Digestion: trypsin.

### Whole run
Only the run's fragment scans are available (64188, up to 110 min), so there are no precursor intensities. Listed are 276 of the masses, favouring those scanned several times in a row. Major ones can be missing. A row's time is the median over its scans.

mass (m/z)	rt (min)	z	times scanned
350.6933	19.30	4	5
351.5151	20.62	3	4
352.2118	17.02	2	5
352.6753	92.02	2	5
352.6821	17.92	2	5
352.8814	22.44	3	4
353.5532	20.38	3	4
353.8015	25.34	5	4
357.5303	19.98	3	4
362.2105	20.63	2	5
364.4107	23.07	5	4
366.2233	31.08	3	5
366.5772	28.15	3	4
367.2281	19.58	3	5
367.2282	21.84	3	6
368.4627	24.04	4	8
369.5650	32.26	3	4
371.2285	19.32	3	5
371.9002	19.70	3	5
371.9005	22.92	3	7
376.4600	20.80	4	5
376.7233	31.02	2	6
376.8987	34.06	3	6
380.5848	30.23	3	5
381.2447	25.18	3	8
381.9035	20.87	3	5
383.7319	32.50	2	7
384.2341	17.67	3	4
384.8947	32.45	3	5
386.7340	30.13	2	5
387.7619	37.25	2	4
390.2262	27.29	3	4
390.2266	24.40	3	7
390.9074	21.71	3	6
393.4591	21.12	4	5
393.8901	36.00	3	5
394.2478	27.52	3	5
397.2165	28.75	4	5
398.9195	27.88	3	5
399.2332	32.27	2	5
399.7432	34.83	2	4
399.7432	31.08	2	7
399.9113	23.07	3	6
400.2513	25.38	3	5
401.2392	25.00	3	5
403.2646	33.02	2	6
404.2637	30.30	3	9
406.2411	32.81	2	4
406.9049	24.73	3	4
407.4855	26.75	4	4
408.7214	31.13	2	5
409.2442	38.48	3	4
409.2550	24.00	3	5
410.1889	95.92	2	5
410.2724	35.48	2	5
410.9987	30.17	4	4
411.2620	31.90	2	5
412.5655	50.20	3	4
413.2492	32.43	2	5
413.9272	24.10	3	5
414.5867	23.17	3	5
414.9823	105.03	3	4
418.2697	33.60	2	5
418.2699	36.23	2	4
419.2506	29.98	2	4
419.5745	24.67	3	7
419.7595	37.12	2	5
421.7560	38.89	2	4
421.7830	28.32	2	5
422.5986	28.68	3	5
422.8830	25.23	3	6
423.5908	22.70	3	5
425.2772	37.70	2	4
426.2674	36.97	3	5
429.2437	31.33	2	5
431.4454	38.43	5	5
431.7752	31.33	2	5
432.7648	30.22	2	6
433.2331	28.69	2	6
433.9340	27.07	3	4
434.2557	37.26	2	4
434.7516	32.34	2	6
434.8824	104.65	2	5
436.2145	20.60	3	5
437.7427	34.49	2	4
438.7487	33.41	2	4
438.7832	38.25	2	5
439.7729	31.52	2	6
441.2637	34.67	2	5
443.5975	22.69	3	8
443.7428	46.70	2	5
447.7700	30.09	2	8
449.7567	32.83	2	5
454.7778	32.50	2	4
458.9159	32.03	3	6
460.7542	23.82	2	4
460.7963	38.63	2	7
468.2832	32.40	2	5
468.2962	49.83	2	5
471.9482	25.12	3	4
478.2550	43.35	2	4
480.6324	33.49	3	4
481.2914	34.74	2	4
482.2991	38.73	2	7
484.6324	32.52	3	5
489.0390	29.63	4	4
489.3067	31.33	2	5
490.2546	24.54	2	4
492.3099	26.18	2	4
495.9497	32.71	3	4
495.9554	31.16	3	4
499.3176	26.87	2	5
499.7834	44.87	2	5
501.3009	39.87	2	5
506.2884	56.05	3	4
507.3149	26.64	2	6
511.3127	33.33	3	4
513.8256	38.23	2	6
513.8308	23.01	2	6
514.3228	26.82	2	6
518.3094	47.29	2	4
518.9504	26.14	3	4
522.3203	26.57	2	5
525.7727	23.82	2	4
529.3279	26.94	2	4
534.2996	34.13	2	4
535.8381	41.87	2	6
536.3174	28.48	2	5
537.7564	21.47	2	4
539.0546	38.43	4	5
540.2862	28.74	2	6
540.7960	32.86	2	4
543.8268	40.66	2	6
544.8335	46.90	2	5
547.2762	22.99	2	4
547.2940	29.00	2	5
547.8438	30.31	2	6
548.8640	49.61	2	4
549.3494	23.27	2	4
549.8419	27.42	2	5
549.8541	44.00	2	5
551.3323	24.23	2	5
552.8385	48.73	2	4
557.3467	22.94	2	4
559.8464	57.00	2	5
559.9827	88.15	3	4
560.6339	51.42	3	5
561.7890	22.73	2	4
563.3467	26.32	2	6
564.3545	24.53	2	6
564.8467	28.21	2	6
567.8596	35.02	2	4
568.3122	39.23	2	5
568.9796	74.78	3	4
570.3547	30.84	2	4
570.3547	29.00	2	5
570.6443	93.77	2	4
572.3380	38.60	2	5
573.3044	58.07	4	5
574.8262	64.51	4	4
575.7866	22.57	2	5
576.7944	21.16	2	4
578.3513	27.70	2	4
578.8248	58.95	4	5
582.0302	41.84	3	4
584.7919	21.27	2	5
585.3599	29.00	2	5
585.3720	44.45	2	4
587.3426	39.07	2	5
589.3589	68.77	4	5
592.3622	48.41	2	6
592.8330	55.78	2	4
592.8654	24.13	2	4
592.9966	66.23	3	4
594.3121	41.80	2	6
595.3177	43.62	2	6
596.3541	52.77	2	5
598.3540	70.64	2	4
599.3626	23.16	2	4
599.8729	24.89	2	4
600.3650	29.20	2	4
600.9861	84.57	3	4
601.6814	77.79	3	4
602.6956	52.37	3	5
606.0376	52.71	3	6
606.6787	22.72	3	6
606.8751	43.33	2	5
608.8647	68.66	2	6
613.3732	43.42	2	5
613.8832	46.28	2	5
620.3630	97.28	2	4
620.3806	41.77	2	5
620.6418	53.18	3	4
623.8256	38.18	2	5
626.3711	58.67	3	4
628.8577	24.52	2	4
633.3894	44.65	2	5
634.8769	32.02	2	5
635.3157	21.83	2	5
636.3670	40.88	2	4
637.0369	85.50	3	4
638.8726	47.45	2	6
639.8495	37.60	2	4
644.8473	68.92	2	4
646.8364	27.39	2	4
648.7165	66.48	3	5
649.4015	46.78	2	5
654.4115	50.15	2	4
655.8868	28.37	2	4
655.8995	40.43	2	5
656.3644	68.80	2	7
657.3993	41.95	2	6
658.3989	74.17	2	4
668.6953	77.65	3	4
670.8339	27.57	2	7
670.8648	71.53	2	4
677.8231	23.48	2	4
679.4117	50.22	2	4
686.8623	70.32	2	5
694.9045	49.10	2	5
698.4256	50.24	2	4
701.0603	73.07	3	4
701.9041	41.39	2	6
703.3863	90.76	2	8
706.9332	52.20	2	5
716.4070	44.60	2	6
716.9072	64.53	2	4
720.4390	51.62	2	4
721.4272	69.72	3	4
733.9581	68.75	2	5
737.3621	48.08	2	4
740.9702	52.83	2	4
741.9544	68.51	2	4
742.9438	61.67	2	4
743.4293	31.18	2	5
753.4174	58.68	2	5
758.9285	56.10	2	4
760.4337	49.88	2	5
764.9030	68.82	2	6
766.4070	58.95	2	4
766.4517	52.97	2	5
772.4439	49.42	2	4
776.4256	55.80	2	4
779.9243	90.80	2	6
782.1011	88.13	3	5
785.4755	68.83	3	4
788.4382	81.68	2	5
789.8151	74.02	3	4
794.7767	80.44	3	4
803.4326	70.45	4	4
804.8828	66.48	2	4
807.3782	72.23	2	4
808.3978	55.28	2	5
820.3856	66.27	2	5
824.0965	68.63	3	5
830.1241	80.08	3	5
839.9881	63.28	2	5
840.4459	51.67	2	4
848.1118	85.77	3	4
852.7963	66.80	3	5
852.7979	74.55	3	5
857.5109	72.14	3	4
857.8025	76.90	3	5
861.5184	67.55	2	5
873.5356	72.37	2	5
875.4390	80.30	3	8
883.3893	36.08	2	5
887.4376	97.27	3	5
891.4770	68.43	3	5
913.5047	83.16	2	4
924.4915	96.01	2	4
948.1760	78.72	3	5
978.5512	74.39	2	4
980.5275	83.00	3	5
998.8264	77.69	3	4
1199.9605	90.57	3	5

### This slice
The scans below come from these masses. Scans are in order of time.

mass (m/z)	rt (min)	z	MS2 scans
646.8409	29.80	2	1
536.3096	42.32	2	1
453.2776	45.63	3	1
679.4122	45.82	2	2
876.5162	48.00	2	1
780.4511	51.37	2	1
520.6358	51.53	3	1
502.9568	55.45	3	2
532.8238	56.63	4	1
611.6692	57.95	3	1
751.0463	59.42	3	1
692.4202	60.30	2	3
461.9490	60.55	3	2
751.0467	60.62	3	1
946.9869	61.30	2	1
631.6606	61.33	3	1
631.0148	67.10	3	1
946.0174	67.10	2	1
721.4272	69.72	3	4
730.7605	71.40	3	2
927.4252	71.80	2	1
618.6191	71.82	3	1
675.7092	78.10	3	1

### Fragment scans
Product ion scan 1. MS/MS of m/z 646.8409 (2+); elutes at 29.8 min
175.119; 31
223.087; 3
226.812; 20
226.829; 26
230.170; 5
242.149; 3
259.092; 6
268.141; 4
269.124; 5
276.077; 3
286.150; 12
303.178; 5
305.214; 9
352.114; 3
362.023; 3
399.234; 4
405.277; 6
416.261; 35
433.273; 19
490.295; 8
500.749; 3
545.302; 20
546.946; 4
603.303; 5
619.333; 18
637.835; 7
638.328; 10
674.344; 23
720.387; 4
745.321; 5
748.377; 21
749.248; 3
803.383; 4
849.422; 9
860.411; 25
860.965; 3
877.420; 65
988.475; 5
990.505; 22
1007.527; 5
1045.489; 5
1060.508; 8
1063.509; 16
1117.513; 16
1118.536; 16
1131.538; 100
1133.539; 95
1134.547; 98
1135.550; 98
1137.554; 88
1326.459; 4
Peptide: [TMTpro]-QGEEEIQR
Confidence: 99%
Not ruled out: none close
Ions assigned:
175.119,y1
303.178,y2
416.261,y3
545.302,y4
674.344,y5
803.383,y6
860.411,y7
433.273,b1
490.295,b2
619.333,b3
748.377,b4
877.420,b5
990.505,b6
286.150,y2-NH3
399.234,y3-NH3
405.277,a1
720.387,a4
849.422,a5
637.835,p-H2O^2
638.328,p-NH3^2
305.214,cleaved tag

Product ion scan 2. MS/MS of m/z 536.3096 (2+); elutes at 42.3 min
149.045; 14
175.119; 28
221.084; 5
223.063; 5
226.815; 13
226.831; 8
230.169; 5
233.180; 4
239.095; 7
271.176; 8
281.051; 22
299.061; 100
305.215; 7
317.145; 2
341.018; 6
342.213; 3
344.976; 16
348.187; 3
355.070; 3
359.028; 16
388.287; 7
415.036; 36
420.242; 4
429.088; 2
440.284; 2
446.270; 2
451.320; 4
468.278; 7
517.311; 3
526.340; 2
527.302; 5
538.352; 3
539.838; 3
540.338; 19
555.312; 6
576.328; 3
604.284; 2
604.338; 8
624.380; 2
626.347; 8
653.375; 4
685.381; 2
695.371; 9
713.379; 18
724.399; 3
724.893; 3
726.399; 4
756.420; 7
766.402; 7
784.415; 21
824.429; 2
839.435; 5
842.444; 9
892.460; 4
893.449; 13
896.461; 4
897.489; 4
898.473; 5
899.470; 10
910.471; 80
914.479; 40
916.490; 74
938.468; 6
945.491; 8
Peptide: [TMTpro]-YSASALR
Confidence: 99%
Not ruled out: none close
Ions assigned:
175.119,y1
446.270,y4
517.311,y5
604.338,y6
468.278,b1
555.312,b2
626.347,b3
713.379,b4
784.415,b5
897.489,b6
271.176,y2-NH3
342.213,y3-NH3
695.371,b4-H2O
766.402,b5-H2O
440.284,a1
685.381,a4
756.420,a5
527.302,p-H2O^2
305.215,cleaved tag

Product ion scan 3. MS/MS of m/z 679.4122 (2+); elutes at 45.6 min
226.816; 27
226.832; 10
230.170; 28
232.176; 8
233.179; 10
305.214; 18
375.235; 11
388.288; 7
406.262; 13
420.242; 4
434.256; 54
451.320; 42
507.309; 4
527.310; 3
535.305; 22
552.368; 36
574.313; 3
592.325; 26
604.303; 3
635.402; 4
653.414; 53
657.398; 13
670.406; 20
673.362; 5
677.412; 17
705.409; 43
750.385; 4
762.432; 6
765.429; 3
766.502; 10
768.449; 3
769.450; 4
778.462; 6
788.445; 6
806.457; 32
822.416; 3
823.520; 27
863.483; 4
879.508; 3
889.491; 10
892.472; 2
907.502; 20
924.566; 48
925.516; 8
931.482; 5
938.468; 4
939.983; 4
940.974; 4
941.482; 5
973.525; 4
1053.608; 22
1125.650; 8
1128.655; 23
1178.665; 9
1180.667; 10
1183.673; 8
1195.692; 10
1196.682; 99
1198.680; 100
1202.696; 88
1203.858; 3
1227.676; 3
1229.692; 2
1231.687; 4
Peptide: [TMTpro]-ETGLTTK[TMTpro]
Confidence: 99%
Not ruled out: none close
Ions assigned:
451.320,y1
552.368,y2
653.414,y3
766.502,y4
823.520,y5
924.566,y6
434.256,b1
535.305,b2
592.325,b3
705.409,b4
806.457,b5
907.502,b6
635.402,y3-H2O
574.313,b3-H2O
788.445,b5-H2O
889.491,b6-H2O
406.262,a1
507.309,a2
677.412,a4
778.462,a5
879.508,a6
670.406,p-H2O^2
305.214,cleaved tag

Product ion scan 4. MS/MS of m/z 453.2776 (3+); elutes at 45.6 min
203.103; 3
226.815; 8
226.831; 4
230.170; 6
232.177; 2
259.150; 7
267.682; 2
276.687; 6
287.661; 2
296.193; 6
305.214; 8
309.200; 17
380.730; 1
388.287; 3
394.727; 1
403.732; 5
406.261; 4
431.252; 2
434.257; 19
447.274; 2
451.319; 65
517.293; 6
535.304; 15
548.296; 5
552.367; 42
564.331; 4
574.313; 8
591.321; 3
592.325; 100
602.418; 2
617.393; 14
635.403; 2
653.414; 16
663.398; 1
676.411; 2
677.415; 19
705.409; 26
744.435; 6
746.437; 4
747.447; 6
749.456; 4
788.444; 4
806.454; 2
The same neutral mass as scan 3, at another charge and at about the same time. The peaks in common include scan 3's b1, b2, b3, b4, b5, y1, y2 and y3.
Peptide: [TMTpro]-ETGLTTK[TMTpro]
Confidence: 99%
Not ruled out: none close
Ions assigned:
451.319,y1
552.367,y2
276.687,y2^2
653.414,y3
434.257,b1
535.304,b2
592.325,b3
705.409,b4
806.454,b5
267.682,y2-H2O^2
635.403,y3-H2O
517.293,b2-H2O
574.313,b3-H2O
788.444,b5-H2O
406.261,a1
564.331,a3
677.415,a4
447.274,p-H2O^3
203.103,TT internal
305.214,cleaved tag

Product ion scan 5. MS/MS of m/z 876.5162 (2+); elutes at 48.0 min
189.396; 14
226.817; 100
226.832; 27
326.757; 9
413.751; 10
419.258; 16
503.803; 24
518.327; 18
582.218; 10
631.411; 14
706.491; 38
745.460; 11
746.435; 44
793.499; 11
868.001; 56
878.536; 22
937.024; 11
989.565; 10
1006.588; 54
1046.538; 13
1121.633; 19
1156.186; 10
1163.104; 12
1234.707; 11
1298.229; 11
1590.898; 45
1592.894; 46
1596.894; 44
Peptide: [TMTpro]-NVLDQGDVK[TMTpro]R
Confidence: 99%
Not ruled out: none close
Ions assigned:
706.491,y3
878.536,y5
1006.588,y6
503.803,y6^2
1121.633,y7
1234.707,y8
419.258,b1
518.327,b2
631.411,b3
746.435,b4
1046.538,b7
989.565,y6-NH3
868.001,p-NH3^2

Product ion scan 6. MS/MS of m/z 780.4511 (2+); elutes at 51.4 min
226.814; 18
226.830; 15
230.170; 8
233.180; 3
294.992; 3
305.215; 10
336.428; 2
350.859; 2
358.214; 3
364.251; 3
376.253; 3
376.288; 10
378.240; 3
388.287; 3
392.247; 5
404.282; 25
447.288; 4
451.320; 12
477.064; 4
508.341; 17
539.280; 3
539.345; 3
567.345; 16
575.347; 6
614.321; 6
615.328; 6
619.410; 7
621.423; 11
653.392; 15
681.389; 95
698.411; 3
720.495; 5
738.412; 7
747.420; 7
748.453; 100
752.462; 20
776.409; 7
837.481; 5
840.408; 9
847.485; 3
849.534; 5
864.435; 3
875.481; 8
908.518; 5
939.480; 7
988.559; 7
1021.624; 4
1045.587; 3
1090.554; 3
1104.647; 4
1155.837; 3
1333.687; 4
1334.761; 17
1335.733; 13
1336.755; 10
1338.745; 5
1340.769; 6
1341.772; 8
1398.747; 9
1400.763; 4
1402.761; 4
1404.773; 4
Peptide: [TMTpro]-SM[Oxidation]ATEVIGK[TMTpro]
Confidence: 90%
Not ruled out: none close
Ions assigned:
451.320,y1
508.341,y2
621.423,y3
720.495,y4
849.534,y5
1021.624,y7
392.247,b1
539.280,b2
840.408,b5
939.480,b6
776.409,b5-CH4SO
875.481,b6-CH4SO
988.559,b7-CH4SO
1045.587,b8-CH4SO
364.251,a1
748.453,p-CH4SO^2
305.215,cleaved tag

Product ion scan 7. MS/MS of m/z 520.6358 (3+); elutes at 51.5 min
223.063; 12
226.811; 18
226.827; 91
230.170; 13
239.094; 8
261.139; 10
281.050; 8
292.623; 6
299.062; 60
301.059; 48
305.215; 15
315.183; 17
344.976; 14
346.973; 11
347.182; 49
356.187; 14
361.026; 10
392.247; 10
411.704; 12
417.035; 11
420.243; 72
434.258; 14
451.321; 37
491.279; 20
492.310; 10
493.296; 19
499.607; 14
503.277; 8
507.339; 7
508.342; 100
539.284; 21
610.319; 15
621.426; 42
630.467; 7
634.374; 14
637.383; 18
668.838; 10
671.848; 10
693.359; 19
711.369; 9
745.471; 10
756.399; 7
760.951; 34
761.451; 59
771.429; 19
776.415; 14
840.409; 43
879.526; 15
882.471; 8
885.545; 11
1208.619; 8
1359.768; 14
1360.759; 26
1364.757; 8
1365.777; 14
Same neutral mass as scan 6, in a different charge state and at about the same time. Recurring here: that scan's b1, b2, b5, y1, y2 and y3.
Peptide: [TMTpro]-SM[Oxidation]ATEVIGK[TMTpro]
Confidence: 99%
Not ruled out: none close
Ions assigned:
451.321,y1
508.342,y2
621.426,y3
392.247,b1
539.284,b2
610.319,b3
711.369,b4
840.409,b5
693.359,b4-H2O
776.415,b5-CH4SO
305.215,cleaved tag

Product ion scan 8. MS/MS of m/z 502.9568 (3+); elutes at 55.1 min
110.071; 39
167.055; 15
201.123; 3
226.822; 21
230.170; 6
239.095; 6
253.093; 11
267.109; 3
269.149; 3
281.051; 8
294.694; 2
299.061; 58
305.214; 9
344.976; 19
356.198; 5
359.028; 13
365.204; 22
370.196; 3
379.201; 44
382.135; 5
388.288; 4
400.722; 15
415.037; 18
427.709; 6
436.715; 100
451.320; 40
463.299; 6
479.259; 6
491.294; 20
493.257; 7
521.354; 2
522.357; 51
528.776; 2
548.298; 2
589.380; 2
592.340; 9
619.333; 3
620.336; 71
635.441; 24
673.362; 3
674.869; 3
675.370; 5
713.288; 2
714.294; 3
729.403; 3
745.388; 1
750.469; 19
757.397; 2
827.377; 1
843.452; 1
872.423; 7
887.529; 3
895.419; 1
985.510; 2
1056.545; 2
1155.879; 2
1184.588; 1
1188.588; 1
Peptide: [TMTpro]-WEHDLAK[TMTpro]
Confidence: 99%
Not ruled out: none close
Ions assigned:
451.320,y1
522.357,y2
635.441,y3
750.469,y4
887.529,y5
491.294,b1
620.336,b2
757.397,b3
379.201,b3^2
872.423,b4
436.715,b4^2
985.510,b5
493.257,b5^2
1056.545,b6
528.776,b6^2
370.196,b3-H2O^2
427.709,b4-H2O^2
463.299,a1
592.340,a2
729.403,a3
253.093,HD internal
267.109,EH internal
382.135,EHD internal
110.071,immonium H
305.214,cleaved tag

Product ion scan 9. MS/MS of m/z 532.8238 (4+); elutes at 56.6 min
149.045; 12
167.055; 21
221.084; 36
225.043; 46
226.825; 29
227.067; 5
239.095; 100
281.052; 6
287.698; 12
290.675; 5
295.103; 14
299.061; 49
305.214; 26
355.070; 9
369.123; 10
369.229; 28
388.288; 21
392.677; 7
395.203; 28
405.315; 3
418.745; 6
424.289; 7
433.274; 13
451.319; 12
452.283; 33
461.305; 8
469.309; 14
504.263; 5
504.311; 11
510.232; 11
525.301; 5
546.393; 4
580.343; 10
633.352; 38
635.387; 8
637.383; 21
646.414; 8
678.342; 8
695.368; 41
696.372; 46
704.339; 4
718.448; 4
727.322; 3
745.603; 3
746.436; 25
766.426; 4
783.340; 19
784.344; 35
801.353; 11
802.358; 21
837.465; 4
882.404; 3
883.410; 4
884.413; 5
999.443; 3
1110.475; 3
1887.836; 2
Peptide: [TMTpro]-QAEILK[TMTpro]AEGEK[TMTpro]
Confidence: 99%
Not ruled out: none close
Ions assigned:
451.319,y1
637.383,y3
766.426,y4
837.465,y5
635.387,y6^2
433.274,b1
504.311,b2
633.352,b3
746.436,b4
646.414,b6^2
305.214,cleaved tag
Likely also present: [TMTpro]-FQDVGSFDYGR (3+, m/z 532.27): y3 395.203, y4 510.232, b2 580.343, b3 695.368, y7 801.353

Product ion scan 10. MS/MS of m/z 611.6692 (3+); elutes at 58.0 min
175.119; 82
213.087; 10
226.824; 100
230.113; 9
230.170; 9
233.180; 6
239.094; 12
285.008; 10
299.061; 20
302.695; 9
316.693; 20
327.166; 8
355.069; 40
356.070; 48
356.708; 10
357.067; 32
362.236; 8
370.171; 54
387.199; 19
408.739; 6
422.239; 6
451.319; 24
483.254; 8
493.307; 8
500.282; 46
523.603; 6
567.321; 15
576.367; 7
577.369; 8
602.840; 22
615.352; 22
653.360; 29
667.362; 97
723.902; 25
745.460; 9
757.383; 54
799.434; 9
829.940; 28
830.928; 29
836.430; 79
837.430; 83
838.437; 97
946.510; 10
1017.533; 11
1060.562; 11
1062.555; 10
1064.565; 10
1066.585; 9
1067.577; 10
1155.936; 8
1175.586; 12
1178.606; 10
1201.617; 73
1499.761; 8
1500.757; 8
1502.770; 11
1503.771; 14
Peptide: [TMTpro]-GNRPSFIGAELPDR
Confidence: 99%
Not ruled out: none close
Ions assigned:
175.119,y1
387.199,y3
500.282,y4
757.383,y7
1017.533,y9
1201.617,y11
362.236,b1
316.693,b3^2
408.739,b5^2
567.321,b8^2
602.840,b9^2
667.362,b10^2
723.902,b11^2
829.940,b13^2
370.171,y3-NH3
483.254,y4-NH3
615.352,b3-NH3
356.708,b4-NH3^2
799.434,b5-NH3
946.510,b6-NH3
213.087,PD internal

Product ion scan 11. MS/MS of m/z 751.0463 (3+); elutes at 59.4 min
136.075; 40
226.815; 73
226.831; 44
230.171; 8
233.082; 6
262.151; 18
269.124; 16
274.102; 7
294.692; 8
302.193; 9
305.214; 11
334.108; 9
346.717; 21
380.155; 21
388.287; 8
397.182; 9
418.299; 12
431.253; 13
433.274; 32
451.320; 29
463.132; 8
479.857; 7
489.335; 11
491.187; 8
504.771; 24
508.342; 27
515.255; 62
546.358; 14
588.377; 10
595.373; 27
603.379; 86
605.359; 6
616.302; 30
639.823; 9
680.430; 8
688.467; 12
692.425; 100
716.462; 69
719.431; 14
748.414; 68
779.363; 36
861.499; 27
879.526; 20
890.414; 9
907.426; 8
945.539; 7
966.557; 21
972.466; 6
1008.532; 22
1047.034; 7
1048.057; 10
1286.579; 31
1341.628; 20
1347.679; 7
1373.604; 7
Peptide: [TMTpro]-IAGSDIM[Oxidation]MSDAM[Oxidation]PSGK[TMTpro]
Confidence: 85%
Not ruled out: [TMTpro]-IAGSDIM[Oxidation]M[Oxidation]SDAMPSGK[TMTpro], 15%
Ions assigned (first sequence):
451.320,y1
508.342,y2
595.373,y3
692.425,y4
346.717,y4^2
418.299,b1
489.335,b2
546.358,b3
748.414,b5
861.499,b6
1008.532,b7
1341.628,b10
1373.604,y10-NH3
274.102,SDA internal
334.108,MSD internal
305.214,cleaved tag

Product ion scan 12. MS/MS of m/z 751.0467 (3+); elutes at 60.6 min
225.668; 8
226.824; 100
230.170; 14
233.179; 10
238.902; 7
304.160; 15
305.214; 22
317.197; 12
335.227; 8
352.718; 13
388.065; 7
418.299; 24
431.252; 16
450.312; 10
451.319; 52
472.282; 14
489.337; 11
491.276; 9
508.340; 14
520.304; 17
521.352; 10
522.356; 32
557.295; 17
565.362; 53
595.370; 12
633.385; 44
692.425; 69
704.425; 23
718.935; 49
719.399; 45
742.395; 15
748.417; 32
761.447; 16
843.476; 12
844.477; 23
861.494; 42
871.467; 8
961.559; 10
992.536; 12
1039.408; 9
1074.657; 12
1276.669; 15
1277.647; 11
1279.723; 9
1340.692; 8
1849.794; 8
Same precursor as scan 11. A modification may sit on another residue here, which would move the fragments between the two sites. Shared peaks include scan 11's b1, b2, b5, b6, y1, y2, y3 and y4.
Peptide: [TMTpro]-IAGSDIMM[Oxidation]SDAM[Oxidation]PSGK[TMTpro]
Confidence: 95%
Not ruled out: none close
Ions assigned:
451.319,y1
508.340,y2
595.370,y3
692.425,y4
418.299,b1
489.337,b2
633.385,b4
748.417,b5
861.494,b6
992.536,b7
843.476,b6-H2O
305.214,cleaved tag

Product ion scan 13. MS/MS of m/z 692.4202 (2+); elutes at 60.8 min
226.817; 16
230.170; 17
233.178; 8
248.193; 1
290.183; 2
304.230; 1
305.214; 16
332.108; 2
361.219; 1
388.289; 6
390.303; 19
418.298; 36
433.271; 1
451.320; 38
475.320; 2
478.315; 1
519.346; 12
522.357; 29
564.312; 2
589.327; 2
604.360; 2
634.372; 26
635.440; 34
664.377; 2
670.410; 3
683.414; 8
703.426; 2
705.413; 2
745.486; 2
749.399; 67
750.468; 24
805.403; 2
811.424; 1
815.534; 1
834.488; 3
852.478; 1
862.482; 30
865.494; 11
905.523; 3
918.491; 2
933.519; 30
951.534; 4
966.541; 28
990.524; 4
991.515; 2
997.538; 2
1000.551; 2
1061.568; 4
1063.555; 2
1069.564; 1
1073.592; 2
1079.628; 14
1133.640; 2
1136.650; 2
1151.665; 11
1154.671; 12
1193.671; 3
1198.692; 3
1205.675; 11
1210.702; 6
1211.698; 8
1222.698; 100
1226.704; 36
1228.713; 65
Peptide: [TMTpro]-LTDDLAK[TMTpro]
Confidence: 99%
Not ruled out: none close
Ions assigned:
451.320,y1
522.357,y2
635.440,y3
750.468,y4
865.494,y5
966.541,y6
418.298,b1
519.346,b2
634.372,b3
749.399,b4
862.482,b5
933.519,b6
390.303,a1
834.488,a5
905.523,a6
683.414,p-H2O^2
332.108,TDD internal
305.214,cleaved tag

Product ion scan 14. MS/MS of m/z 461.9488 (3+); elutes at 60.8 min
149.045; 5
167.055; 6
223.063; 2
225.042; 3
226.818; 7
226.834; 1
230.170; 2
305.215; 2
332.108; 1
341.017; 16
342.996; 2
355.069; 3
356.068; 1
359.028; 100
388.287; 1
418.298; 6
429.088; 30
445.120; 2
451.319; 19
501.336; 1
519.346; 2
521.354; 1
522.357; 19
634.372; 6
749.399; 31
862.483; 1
Same neutral mass as scan 13, in a different charge state and at about the same time. The peaks in common include scan 13's b1, b2, b3, b4, b5, y1 and y2.
Peptide: [TMTpro]-LTDDLAK[TMTpro]
Confidence: 99%
Not ruled out: none close
Ions assigned:
451.319,y1
522.357,y2
418.298,b1
519.346,b2
634.372,b3
749.399,b4
862.483,b5
501.336,b2-H2O
332.108,TDD internal
305.215,cleaved tag

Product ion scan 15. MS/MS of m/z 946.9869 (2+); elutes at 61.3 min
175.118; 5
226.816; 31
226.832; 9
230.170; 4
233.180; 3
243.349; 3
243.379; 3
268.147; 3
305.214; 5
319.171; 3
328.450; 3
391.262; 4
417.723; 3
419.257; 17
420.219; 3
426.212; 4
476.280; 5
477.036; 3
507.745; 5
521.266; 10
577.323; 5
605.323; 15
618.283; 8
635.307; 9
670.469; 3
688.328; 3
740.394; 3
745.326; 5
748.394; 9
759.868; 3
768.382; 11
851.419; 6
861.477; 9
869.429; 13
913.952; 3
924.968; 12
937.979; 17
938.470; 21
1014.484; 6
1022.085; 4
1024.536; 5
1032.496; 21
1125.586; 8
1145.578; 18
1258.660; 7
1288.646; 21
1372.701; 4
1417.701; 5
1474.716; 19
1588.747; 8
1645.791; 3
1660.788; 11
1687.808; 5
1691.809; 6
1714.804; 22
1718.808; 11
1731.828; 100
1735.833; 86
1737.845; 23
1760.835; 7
Peptide: [TMTpro]-NGEYTYIINTTSGR
Confidence: 99%
Not ruled out: none close
Ions assigned:
175.118,y1
319.171,y3
420.219,y4
521.266,y5
635.307,y6
748.394,y7
861.477,y8
1024.536,y9
1125.586,y10
1288.646,y11
1417.701,y12
1474.716,y13
419.257,b1
476.280,b2
605.323,b3
768.382,b4
869.429,b5
1032.496,b6
1145.578,b7
1258.660,b8
1372.701,b9
618.283,y6-NH3
851.419,b5-H2O
1014.484,b6-H2O
391.262,a1
577.323,a3
937.979,p-H2O^2
938.470,p-NH3^2
305.214,cleaved tag

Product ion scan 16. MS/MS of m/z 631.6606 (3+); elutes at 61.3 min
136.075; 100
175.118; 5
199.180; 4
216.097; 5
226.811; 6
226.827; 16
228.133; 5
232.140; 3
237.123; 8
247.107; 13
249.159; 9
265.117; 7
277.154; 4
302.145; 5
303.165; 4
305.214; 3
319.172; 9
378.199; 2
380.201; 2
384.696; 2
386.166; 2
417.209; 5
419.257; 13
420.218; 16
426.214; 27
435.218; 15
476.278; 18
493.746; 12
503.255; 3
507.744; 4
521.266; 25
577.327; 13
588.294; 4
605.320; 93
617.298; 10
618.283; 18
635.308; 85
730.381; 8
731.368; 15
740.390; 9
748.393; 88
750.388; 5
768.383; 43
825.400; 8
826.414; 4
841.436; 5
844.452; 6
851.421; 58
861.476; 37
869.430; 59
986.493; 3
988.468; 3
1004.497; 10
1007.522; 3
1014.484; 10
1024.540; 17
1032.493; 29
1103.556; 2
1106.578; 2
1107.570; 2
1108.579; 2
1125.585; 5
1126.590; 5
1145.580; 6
Same neutral mass as scan 15, at another charge and at about the same time. Recurring here: scan 15's y3, y4, y5, y6, y7, y8, y9 and y10.
Peptide: [TMTpro]-NGEYTYIINTTSGR
Confidence: 99%
Not ruled out: none close
Ions assigned:
175.118,y1
232.140,y2
319.172,y3
420.218,y4
521.266,y5
635.308,y6
748.393,y7
861.476,y8
1024.540,y9
1125.585,y10
419.257,b1
476.278,b2
605.320,b3
768.383,b4
869.430,b5
1032.493,b6
1145.580,b7
302.145,y3-NH3
503.255,y5-H2O
617.298,y6-H2O
618.283,y6-NH3
730.381,y7-H2O
731.368,y7-NH3
844.452,y8-NH3
1007.522,y9-NH3
1107.570,y10-H2O
588.294,b3-NH3
851.421,b5-H2O
1014.484,b6-H2O
577.327,a3
740.390,a4
841.436,a5
1004.497,a6
216.097,NT internal
228.133,IN internal
237.123,YT-CO internal
247.107,YT-H2O internal
249.159,YI-CO internal
265.117,YT internal
277.154,YI internal
378.199,TYI internal
136.075,immonium Y
305.214,cleaved tag
1108.579,y10-H2O 13C
1126.590,y10 13C

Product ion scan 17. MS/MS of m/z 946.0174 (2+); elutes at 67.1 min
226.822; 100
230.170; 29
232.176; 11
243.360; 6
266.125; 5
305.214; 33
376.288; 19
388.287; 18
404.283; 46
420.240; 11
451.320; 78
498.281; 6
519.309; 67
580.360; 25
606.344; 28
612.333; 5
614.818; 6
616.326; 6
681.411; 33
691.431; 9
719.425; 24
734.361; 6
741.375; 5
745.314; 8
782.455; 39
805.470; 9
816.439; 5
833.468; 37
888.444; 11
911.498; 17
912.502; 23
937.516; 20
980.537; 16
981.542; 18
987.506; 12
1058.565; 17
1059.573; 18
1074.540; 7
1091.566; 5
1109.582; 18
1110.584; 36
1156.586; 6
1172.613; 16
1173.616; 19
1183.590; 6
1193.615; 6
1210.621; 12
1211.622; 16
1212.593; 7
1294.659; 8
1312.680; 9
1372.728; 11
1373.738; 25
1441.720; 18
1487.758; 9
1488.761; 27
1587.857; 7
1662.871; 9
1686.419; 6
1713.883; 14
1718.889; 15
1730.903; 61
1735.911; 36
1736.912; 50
Peptide: [TMTpro]-VDSLNFETTEK[TMTpro]
Confidence: 99%
Not ruled out: none close
Ions assigned:
451.320,y1
580.360,y2
681.411,y3
782.455,y4
911.498,y5
1058.565,y6
1172.613,y7
1372.728,y9
1487.758,y10
404.283,b1
519.309,b2
606.344,b3
719.425,b4
833.468,b5
980.537,b6
1109.582,b7
1210.621,b8
816.439,b5-NH3
1091.566,b7-H2O
1294.659,b9-NH3
376.288,a1
691.431,a4
805.470,a5
305.214,cleaved tag
981.542,b6 13C
1059.573,y6 13C
1173.616,y7 13C
1211.622,b8 13C

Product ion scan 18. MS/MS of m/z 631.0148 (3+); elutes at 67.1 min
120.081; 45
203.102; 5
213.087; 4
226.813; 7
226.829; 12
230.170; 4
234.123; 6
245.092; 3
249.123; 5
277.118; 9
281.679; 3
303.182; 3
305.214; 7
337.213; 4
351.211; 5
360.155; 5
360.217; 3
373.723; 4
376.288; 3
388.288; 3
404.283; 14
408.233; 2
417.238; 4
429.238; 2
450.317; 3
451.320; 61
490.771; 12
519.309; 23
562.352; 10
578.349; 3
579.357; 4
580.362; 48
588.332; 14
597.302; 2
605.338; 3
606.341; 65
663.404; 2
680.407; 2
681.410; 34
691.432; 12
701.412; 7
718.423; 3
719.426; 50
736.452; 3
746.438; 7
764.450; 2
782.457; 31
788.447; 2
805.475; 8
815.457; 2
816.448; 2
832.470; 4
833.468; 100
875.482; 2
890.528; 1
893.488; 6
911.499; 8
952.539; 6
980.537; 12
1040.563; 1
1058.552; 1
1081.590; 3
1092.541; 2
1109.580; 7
Same neutral mass as scan 17, at another charge and at about the same time. Recurring here: that scan's b5, b6, b7, y1, y2, y3, y4 and y5.
Peptide: [TMTpro]-VDSLNFETTEK[TMTpro]
Confidence: 99%
Not ruled out: none close
Ions assigned:
451.320,y1
580.362,y2
681.410,y3
782.457,y4
911.499,y5
429.238,y8^3
404.283,b1
519.309,b2
606.341,b3
719.426,b4
833.468,b5
980.537,b6
1109.580,b7
562.352,y2-H2O
281.679,y2-H2O^2
663.404,y3-H2O
764.450,y4-H2O
893.488,y5-H2O
1040.563,y6-H2O
588.332,b3-H2O
701.412,b4-H2O
815.457,b5-H2O
816.448,b5-NH3
376.288,a1
578.349,a3
691.432,a4
805.475,a5
952.539,a6
1081.590,a7
203.102,TT internal
249.123,FE-CO internal
277.118,FE internal
120.081,immonium F
305.214,cleaved tag

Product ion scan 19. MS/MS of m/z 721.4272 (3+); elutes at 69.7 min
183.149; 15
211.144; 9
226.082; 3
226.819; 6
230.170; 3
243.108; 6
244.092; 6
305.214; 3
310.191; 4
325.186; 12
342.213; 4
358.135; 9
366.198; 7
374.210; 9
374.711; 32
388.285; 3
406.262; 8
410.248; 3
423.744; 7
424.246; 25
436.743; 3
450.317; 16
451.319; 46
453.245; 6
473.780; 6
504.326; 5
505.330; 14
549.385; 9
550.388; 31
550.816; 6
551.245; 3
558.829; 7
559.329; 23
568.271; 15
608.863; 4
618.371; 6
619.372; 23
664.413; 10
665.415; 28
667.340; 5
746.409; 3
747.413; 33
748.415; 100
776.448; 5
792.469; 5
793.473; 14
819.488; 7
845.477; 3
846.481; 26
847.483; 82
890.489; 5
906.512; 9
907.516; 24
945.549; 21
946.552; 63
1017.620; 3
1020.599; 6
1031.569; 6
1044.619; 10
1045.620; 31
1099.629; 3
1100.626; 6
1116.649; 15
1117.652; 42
Peptide: [TMTpro]-TVNEVVVPINQDVK[TMTpro]
Confidence: 99%
Not ruled out: none close
Ions assigned:
451.319,y1
550.388,y2
665.415,y3
793.473,y4
907.516,y5
1020.599,y6
1117.652,y7
559.329,y7^2
608.863,y8^2
406.262,b1
505.330,b2
619.372,b3
748.415,b4
847.483,b5
946.552,b6
1045.620,b7
776.448,y4-NH3
890.489,y5-NH3
1100.626,y7-NH3
550.816,y7-NH3^2
819.488,a5
1017.620,a7
183.149,PI-CO internal
211.144,PI internal
226.082,NE-H2O internal
243.108,NQ internal
244.092,NE internal
325.186,PIN internal
358.135,NQD internal
453.245,PINQ internal
568.271,PINQD internal
667.340,PINQDV internal
305.214,cleaved tag

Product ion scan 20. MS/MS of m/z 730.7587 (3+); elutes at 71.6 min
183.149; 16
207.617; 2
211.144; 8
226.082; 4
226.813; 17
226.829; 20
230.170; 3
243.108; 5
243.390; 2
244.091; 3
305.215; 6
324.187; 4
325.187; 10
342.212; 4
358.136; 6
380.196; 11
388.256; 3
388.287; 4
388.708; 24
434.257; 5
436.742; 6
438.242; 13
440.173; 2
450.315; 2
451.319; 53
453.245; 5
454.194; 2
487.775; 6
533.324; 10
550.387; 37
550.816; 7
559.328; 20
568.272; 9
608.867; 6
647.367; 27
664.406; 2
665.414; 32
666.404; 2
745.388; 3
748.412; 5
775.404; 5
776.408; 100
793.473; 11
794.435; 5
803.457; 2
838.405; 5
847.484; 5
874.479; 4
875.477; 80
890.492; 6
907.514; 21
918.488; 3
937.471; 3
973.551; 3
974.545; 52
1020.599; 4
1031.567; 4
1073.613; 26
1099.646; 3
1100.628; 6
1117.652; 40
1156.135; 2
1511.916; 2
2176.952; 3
Relative to scan 19, this peptide measures about 27.99 Da heavier. Recurring here: that scan's y2, y3, y4, y5, y6, y7, y7^2 and y8^2. Moved by the same mass: that scan's b1 to 434.257, b2 to 533.324, b3 to 647.367, b4 to 776.408, b5 to 875.477.
Peptide: [TMTpro]-T[Formyl]VNEVVVPINQDVK[TMTpro]
Confidence: 90%
Not ruled out: none close
Ions assigned:
451.319,y1
550.387,y2
665.414,y3
793.473,y4
907.514,y5
1020.599,y6
1117.652,y7
559.328,y7^2
608.867,y8^2
434.257,b1
533.324,b2
647.367,b3
776.408,b4
875.477,b5
974.545,b6
1073.613,b7
890.492,y5-NH3
1099.646,y7-H2O
1100.628,y7-NH3
550.816,y7-NH3^2
748.412,a4
847.484,a5
183.149,PI-CO internal
211.144,PI internal
226.082,NE-H2O internal
243.108,NQ internal
244.091,NE internal
325.187,PIN internal
358.136,NQD internal
453.245,PINQ internal
568.272,PINQD internal
305.215,cleaved tag

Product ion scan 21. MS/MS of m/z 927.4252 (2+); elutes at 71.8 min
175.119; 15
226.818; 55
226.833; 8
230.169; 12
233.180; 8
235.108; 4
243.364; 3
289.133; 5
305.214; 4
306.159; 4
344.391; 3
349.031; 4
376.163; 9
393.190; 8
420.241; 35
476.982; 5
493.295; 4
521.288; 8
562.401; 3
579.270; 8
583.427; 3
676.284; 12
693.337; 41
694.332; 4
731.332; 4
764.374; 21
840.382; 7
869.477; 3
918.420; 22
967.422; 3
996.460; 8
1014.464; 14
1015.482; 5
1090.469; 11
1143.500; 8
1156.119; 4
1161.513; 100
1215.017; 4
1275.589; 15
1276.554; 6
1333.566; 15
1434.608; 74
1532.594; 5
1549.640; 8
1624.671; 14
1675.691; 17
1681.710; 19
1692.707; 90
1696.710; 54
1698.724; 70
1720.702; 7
Peptide: [TMTpro]-DTGDAYSFNWSMR
Confidence: 99%
Not ruled out: none close
Ions assigned:
175.119,y1
306.159,y2
393.190,y3
579.270,y4
840.382,y6
1090.469,y8
1161.513,y9
1333.566,y11
1434.608,y12
420.241,b1
521.288,b2
693.337,b4
764.374,b5
1014.464,b7
1275.589,b9
289.133,y2-NH3
376.163,y3-NH3
676.284,y5-NH3
1143.500,y9-H2O
996.460,b7-H2O
493.295,a2
918.420,p-H2O^2
235.108,AY internal
305.214,cleaved tag

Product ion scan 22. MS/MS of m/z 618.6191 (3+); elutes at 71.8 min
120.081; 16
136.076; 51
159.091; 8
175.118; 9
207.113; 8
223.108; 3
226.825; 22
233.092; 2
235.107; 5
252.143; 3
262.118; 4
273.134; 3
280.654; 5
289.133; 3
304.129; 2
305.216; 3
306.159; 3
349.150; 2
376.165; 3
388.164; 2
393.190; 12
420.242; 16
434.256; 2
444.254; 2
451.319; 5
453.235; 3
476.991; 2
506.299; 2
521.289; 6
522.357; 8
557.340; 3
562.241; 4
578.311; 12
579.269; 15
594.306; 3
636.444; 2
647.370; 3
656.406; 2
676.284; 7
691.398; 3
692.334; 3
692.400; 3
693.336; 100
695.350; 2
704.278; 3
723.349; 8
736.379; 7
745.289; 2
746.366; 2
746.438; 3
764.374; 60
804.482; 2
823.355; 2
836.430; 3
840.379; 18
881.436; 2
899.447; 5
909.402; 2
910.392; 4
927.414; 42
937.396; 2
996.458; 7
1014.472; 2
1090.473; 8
The same neutral mass as scan 21, in a different charge state and at about the same time. Shared peaks include scan 21's b5, b7, y1, y2, y3, y4, y6 and y8.
Peptide: [TMTpro]-DTGDAYSFNWSMR
Confidence: 99%
Not ruled out: none close
Ions assigned:
175.118,y1
306.159,y2
393.190,y3
579.269,y4
840.379,y6
927.414,y7
1090.473,y8
420.242,b1
521.289,b2
578.311,b3
693.336,b4
764.374,b5
1014.472,b7
289.133,y2-NH3
376.165,y3-NH3
562.241,y4-NH3
676.284,y5-NH3
823.355,y6-NH3
909.402,y7-H2O
910.392,y7-NH3
746.366,b5-H2O
996.458,b7-H2O
736.379,a5
207.113,AY-CO internal
235.107,AY internal
262.118,FN internal
349.150,SFN internal
120.081,immonium F
136.076,immonium Y
159.091,immonium W
305.216,cleaved tag
Likely also present: [TMTpro]-SSDEIQSFVLTPAR (3+, m/z 618.67): y4 444.254, y5 557.340, b3 594.306, y6 656.406, b4 723.349, b5 836.430

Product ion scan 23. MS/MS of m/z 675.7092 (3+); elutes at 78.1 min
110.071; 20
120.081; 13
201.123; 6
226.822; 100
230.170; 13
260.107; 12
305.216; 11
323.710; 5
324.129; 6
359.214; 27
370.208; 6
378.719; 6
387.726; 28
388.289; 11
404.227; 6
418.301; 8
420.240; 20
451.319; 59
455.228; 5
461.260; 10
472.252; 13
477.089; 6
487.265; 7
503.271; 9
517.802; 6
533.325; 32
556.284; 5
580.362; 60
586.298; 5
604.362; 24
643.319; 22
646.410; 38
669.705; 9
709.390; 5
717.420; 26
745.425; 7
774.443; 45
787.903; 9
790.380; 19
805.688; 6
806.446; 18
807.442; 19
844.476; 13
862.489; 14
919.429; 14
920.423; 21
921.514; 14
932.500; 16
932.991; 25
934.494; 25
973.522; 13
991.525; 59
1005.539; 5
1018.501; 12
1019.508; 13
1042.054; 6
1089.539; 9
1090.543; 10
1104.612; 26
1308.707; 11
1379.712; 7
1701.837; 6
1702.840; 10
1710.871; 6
Peptide: [TMTpro]-DLIESELFGHEK[TMTpro]
Confidence: 99%
Not ruled out: none close
Ions assigned:
451.319,y1
580.362,y2
717.420,y3
359.214,y3^2
774.443,y4
387.726,y4^2
921.514,y5
461.260,y5^2
517.802,y6^2
1379.712,y9
420.240,b1
533.325,b2
646.410,b3
862.489,b5
991.525,b6
1104.612,b7
1308.707,b9
787.903,b11^2
378.719,y4-H2O^2
844.476,b5-H2O
973.522,b6-H2O
669.705,p-H2O^3
324.129,GHE internal
110.071,immonium H
120.081,immonium F
305.216,cleaved tag

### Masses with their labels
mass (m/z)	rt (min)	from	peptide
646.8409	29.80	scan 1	[TMTpro]-QGEEEIQR
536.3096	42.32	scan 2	[TMTpro]-YSASALR
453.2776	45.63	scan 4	[TMTpro]-ETGLTTK[TMTpro]
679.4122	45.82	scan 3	[TMTpro]-ETGLTTK[TMTpro]
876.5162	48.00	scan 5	[TMTpro]-NVLDQGDVK[TMTpro]R
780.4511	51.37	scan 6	[TMTpro]-SM[Oxidation]ATEVIGK[TMTpro]
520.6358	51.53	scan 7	[TMTpro]-SM[Oxidation]ATEVIGK[TMTpro]
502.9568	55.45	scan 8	[TMTpro]-WEHDLAK[TMTpro]
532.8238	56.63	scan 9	[TMTpro]-QAEILK[TMTpro]AEGEK[TMTpro]
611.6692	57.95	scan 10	[TMTpro]-GNRPSFIGAELPDR
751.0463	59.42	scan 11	[TMTpro]-IAGSDIM[Oxidation]MSDAM[Oxidation]PSGK[TMTpro] (site uncertain)
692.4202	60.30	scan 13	[TMTpro]-LTDDLAK[TMTpro]
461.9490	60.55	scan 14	[TMTpro]-LTDDLAK[TMTpro]
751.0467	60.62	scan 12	[TMTpro]-IAGSDIMM[Oxidation]SDAM[Oxidation]PSGK[TMTpro]
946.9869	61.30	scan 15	[TMTpro]-NGEYTYIINTTSGR
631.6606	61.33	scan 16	[TMTpro]-NGEYTYIINTTSGR
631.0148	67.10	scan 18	[TMTpro]-VDSLNFETTEK[TMTpro]
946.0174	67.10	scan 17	[TMTpro]-VDSLNFETTEK[TMTpro]
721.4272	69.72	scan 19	[TMTpro]-TVNEVVVPINQDVK[TMTpro]
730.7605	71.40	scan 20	[TMTpro]-T[Formyl]VNEVVVPINQDVK[TMTpro]
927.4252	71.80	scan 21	[TMTpro]-DTGDAYSFNWSMR
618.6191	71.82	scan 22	[TMTpro]-DTGDAYSFNWSMR
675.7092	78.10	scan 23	[TMTpro]-DLIESELFGHEK[TMTpro]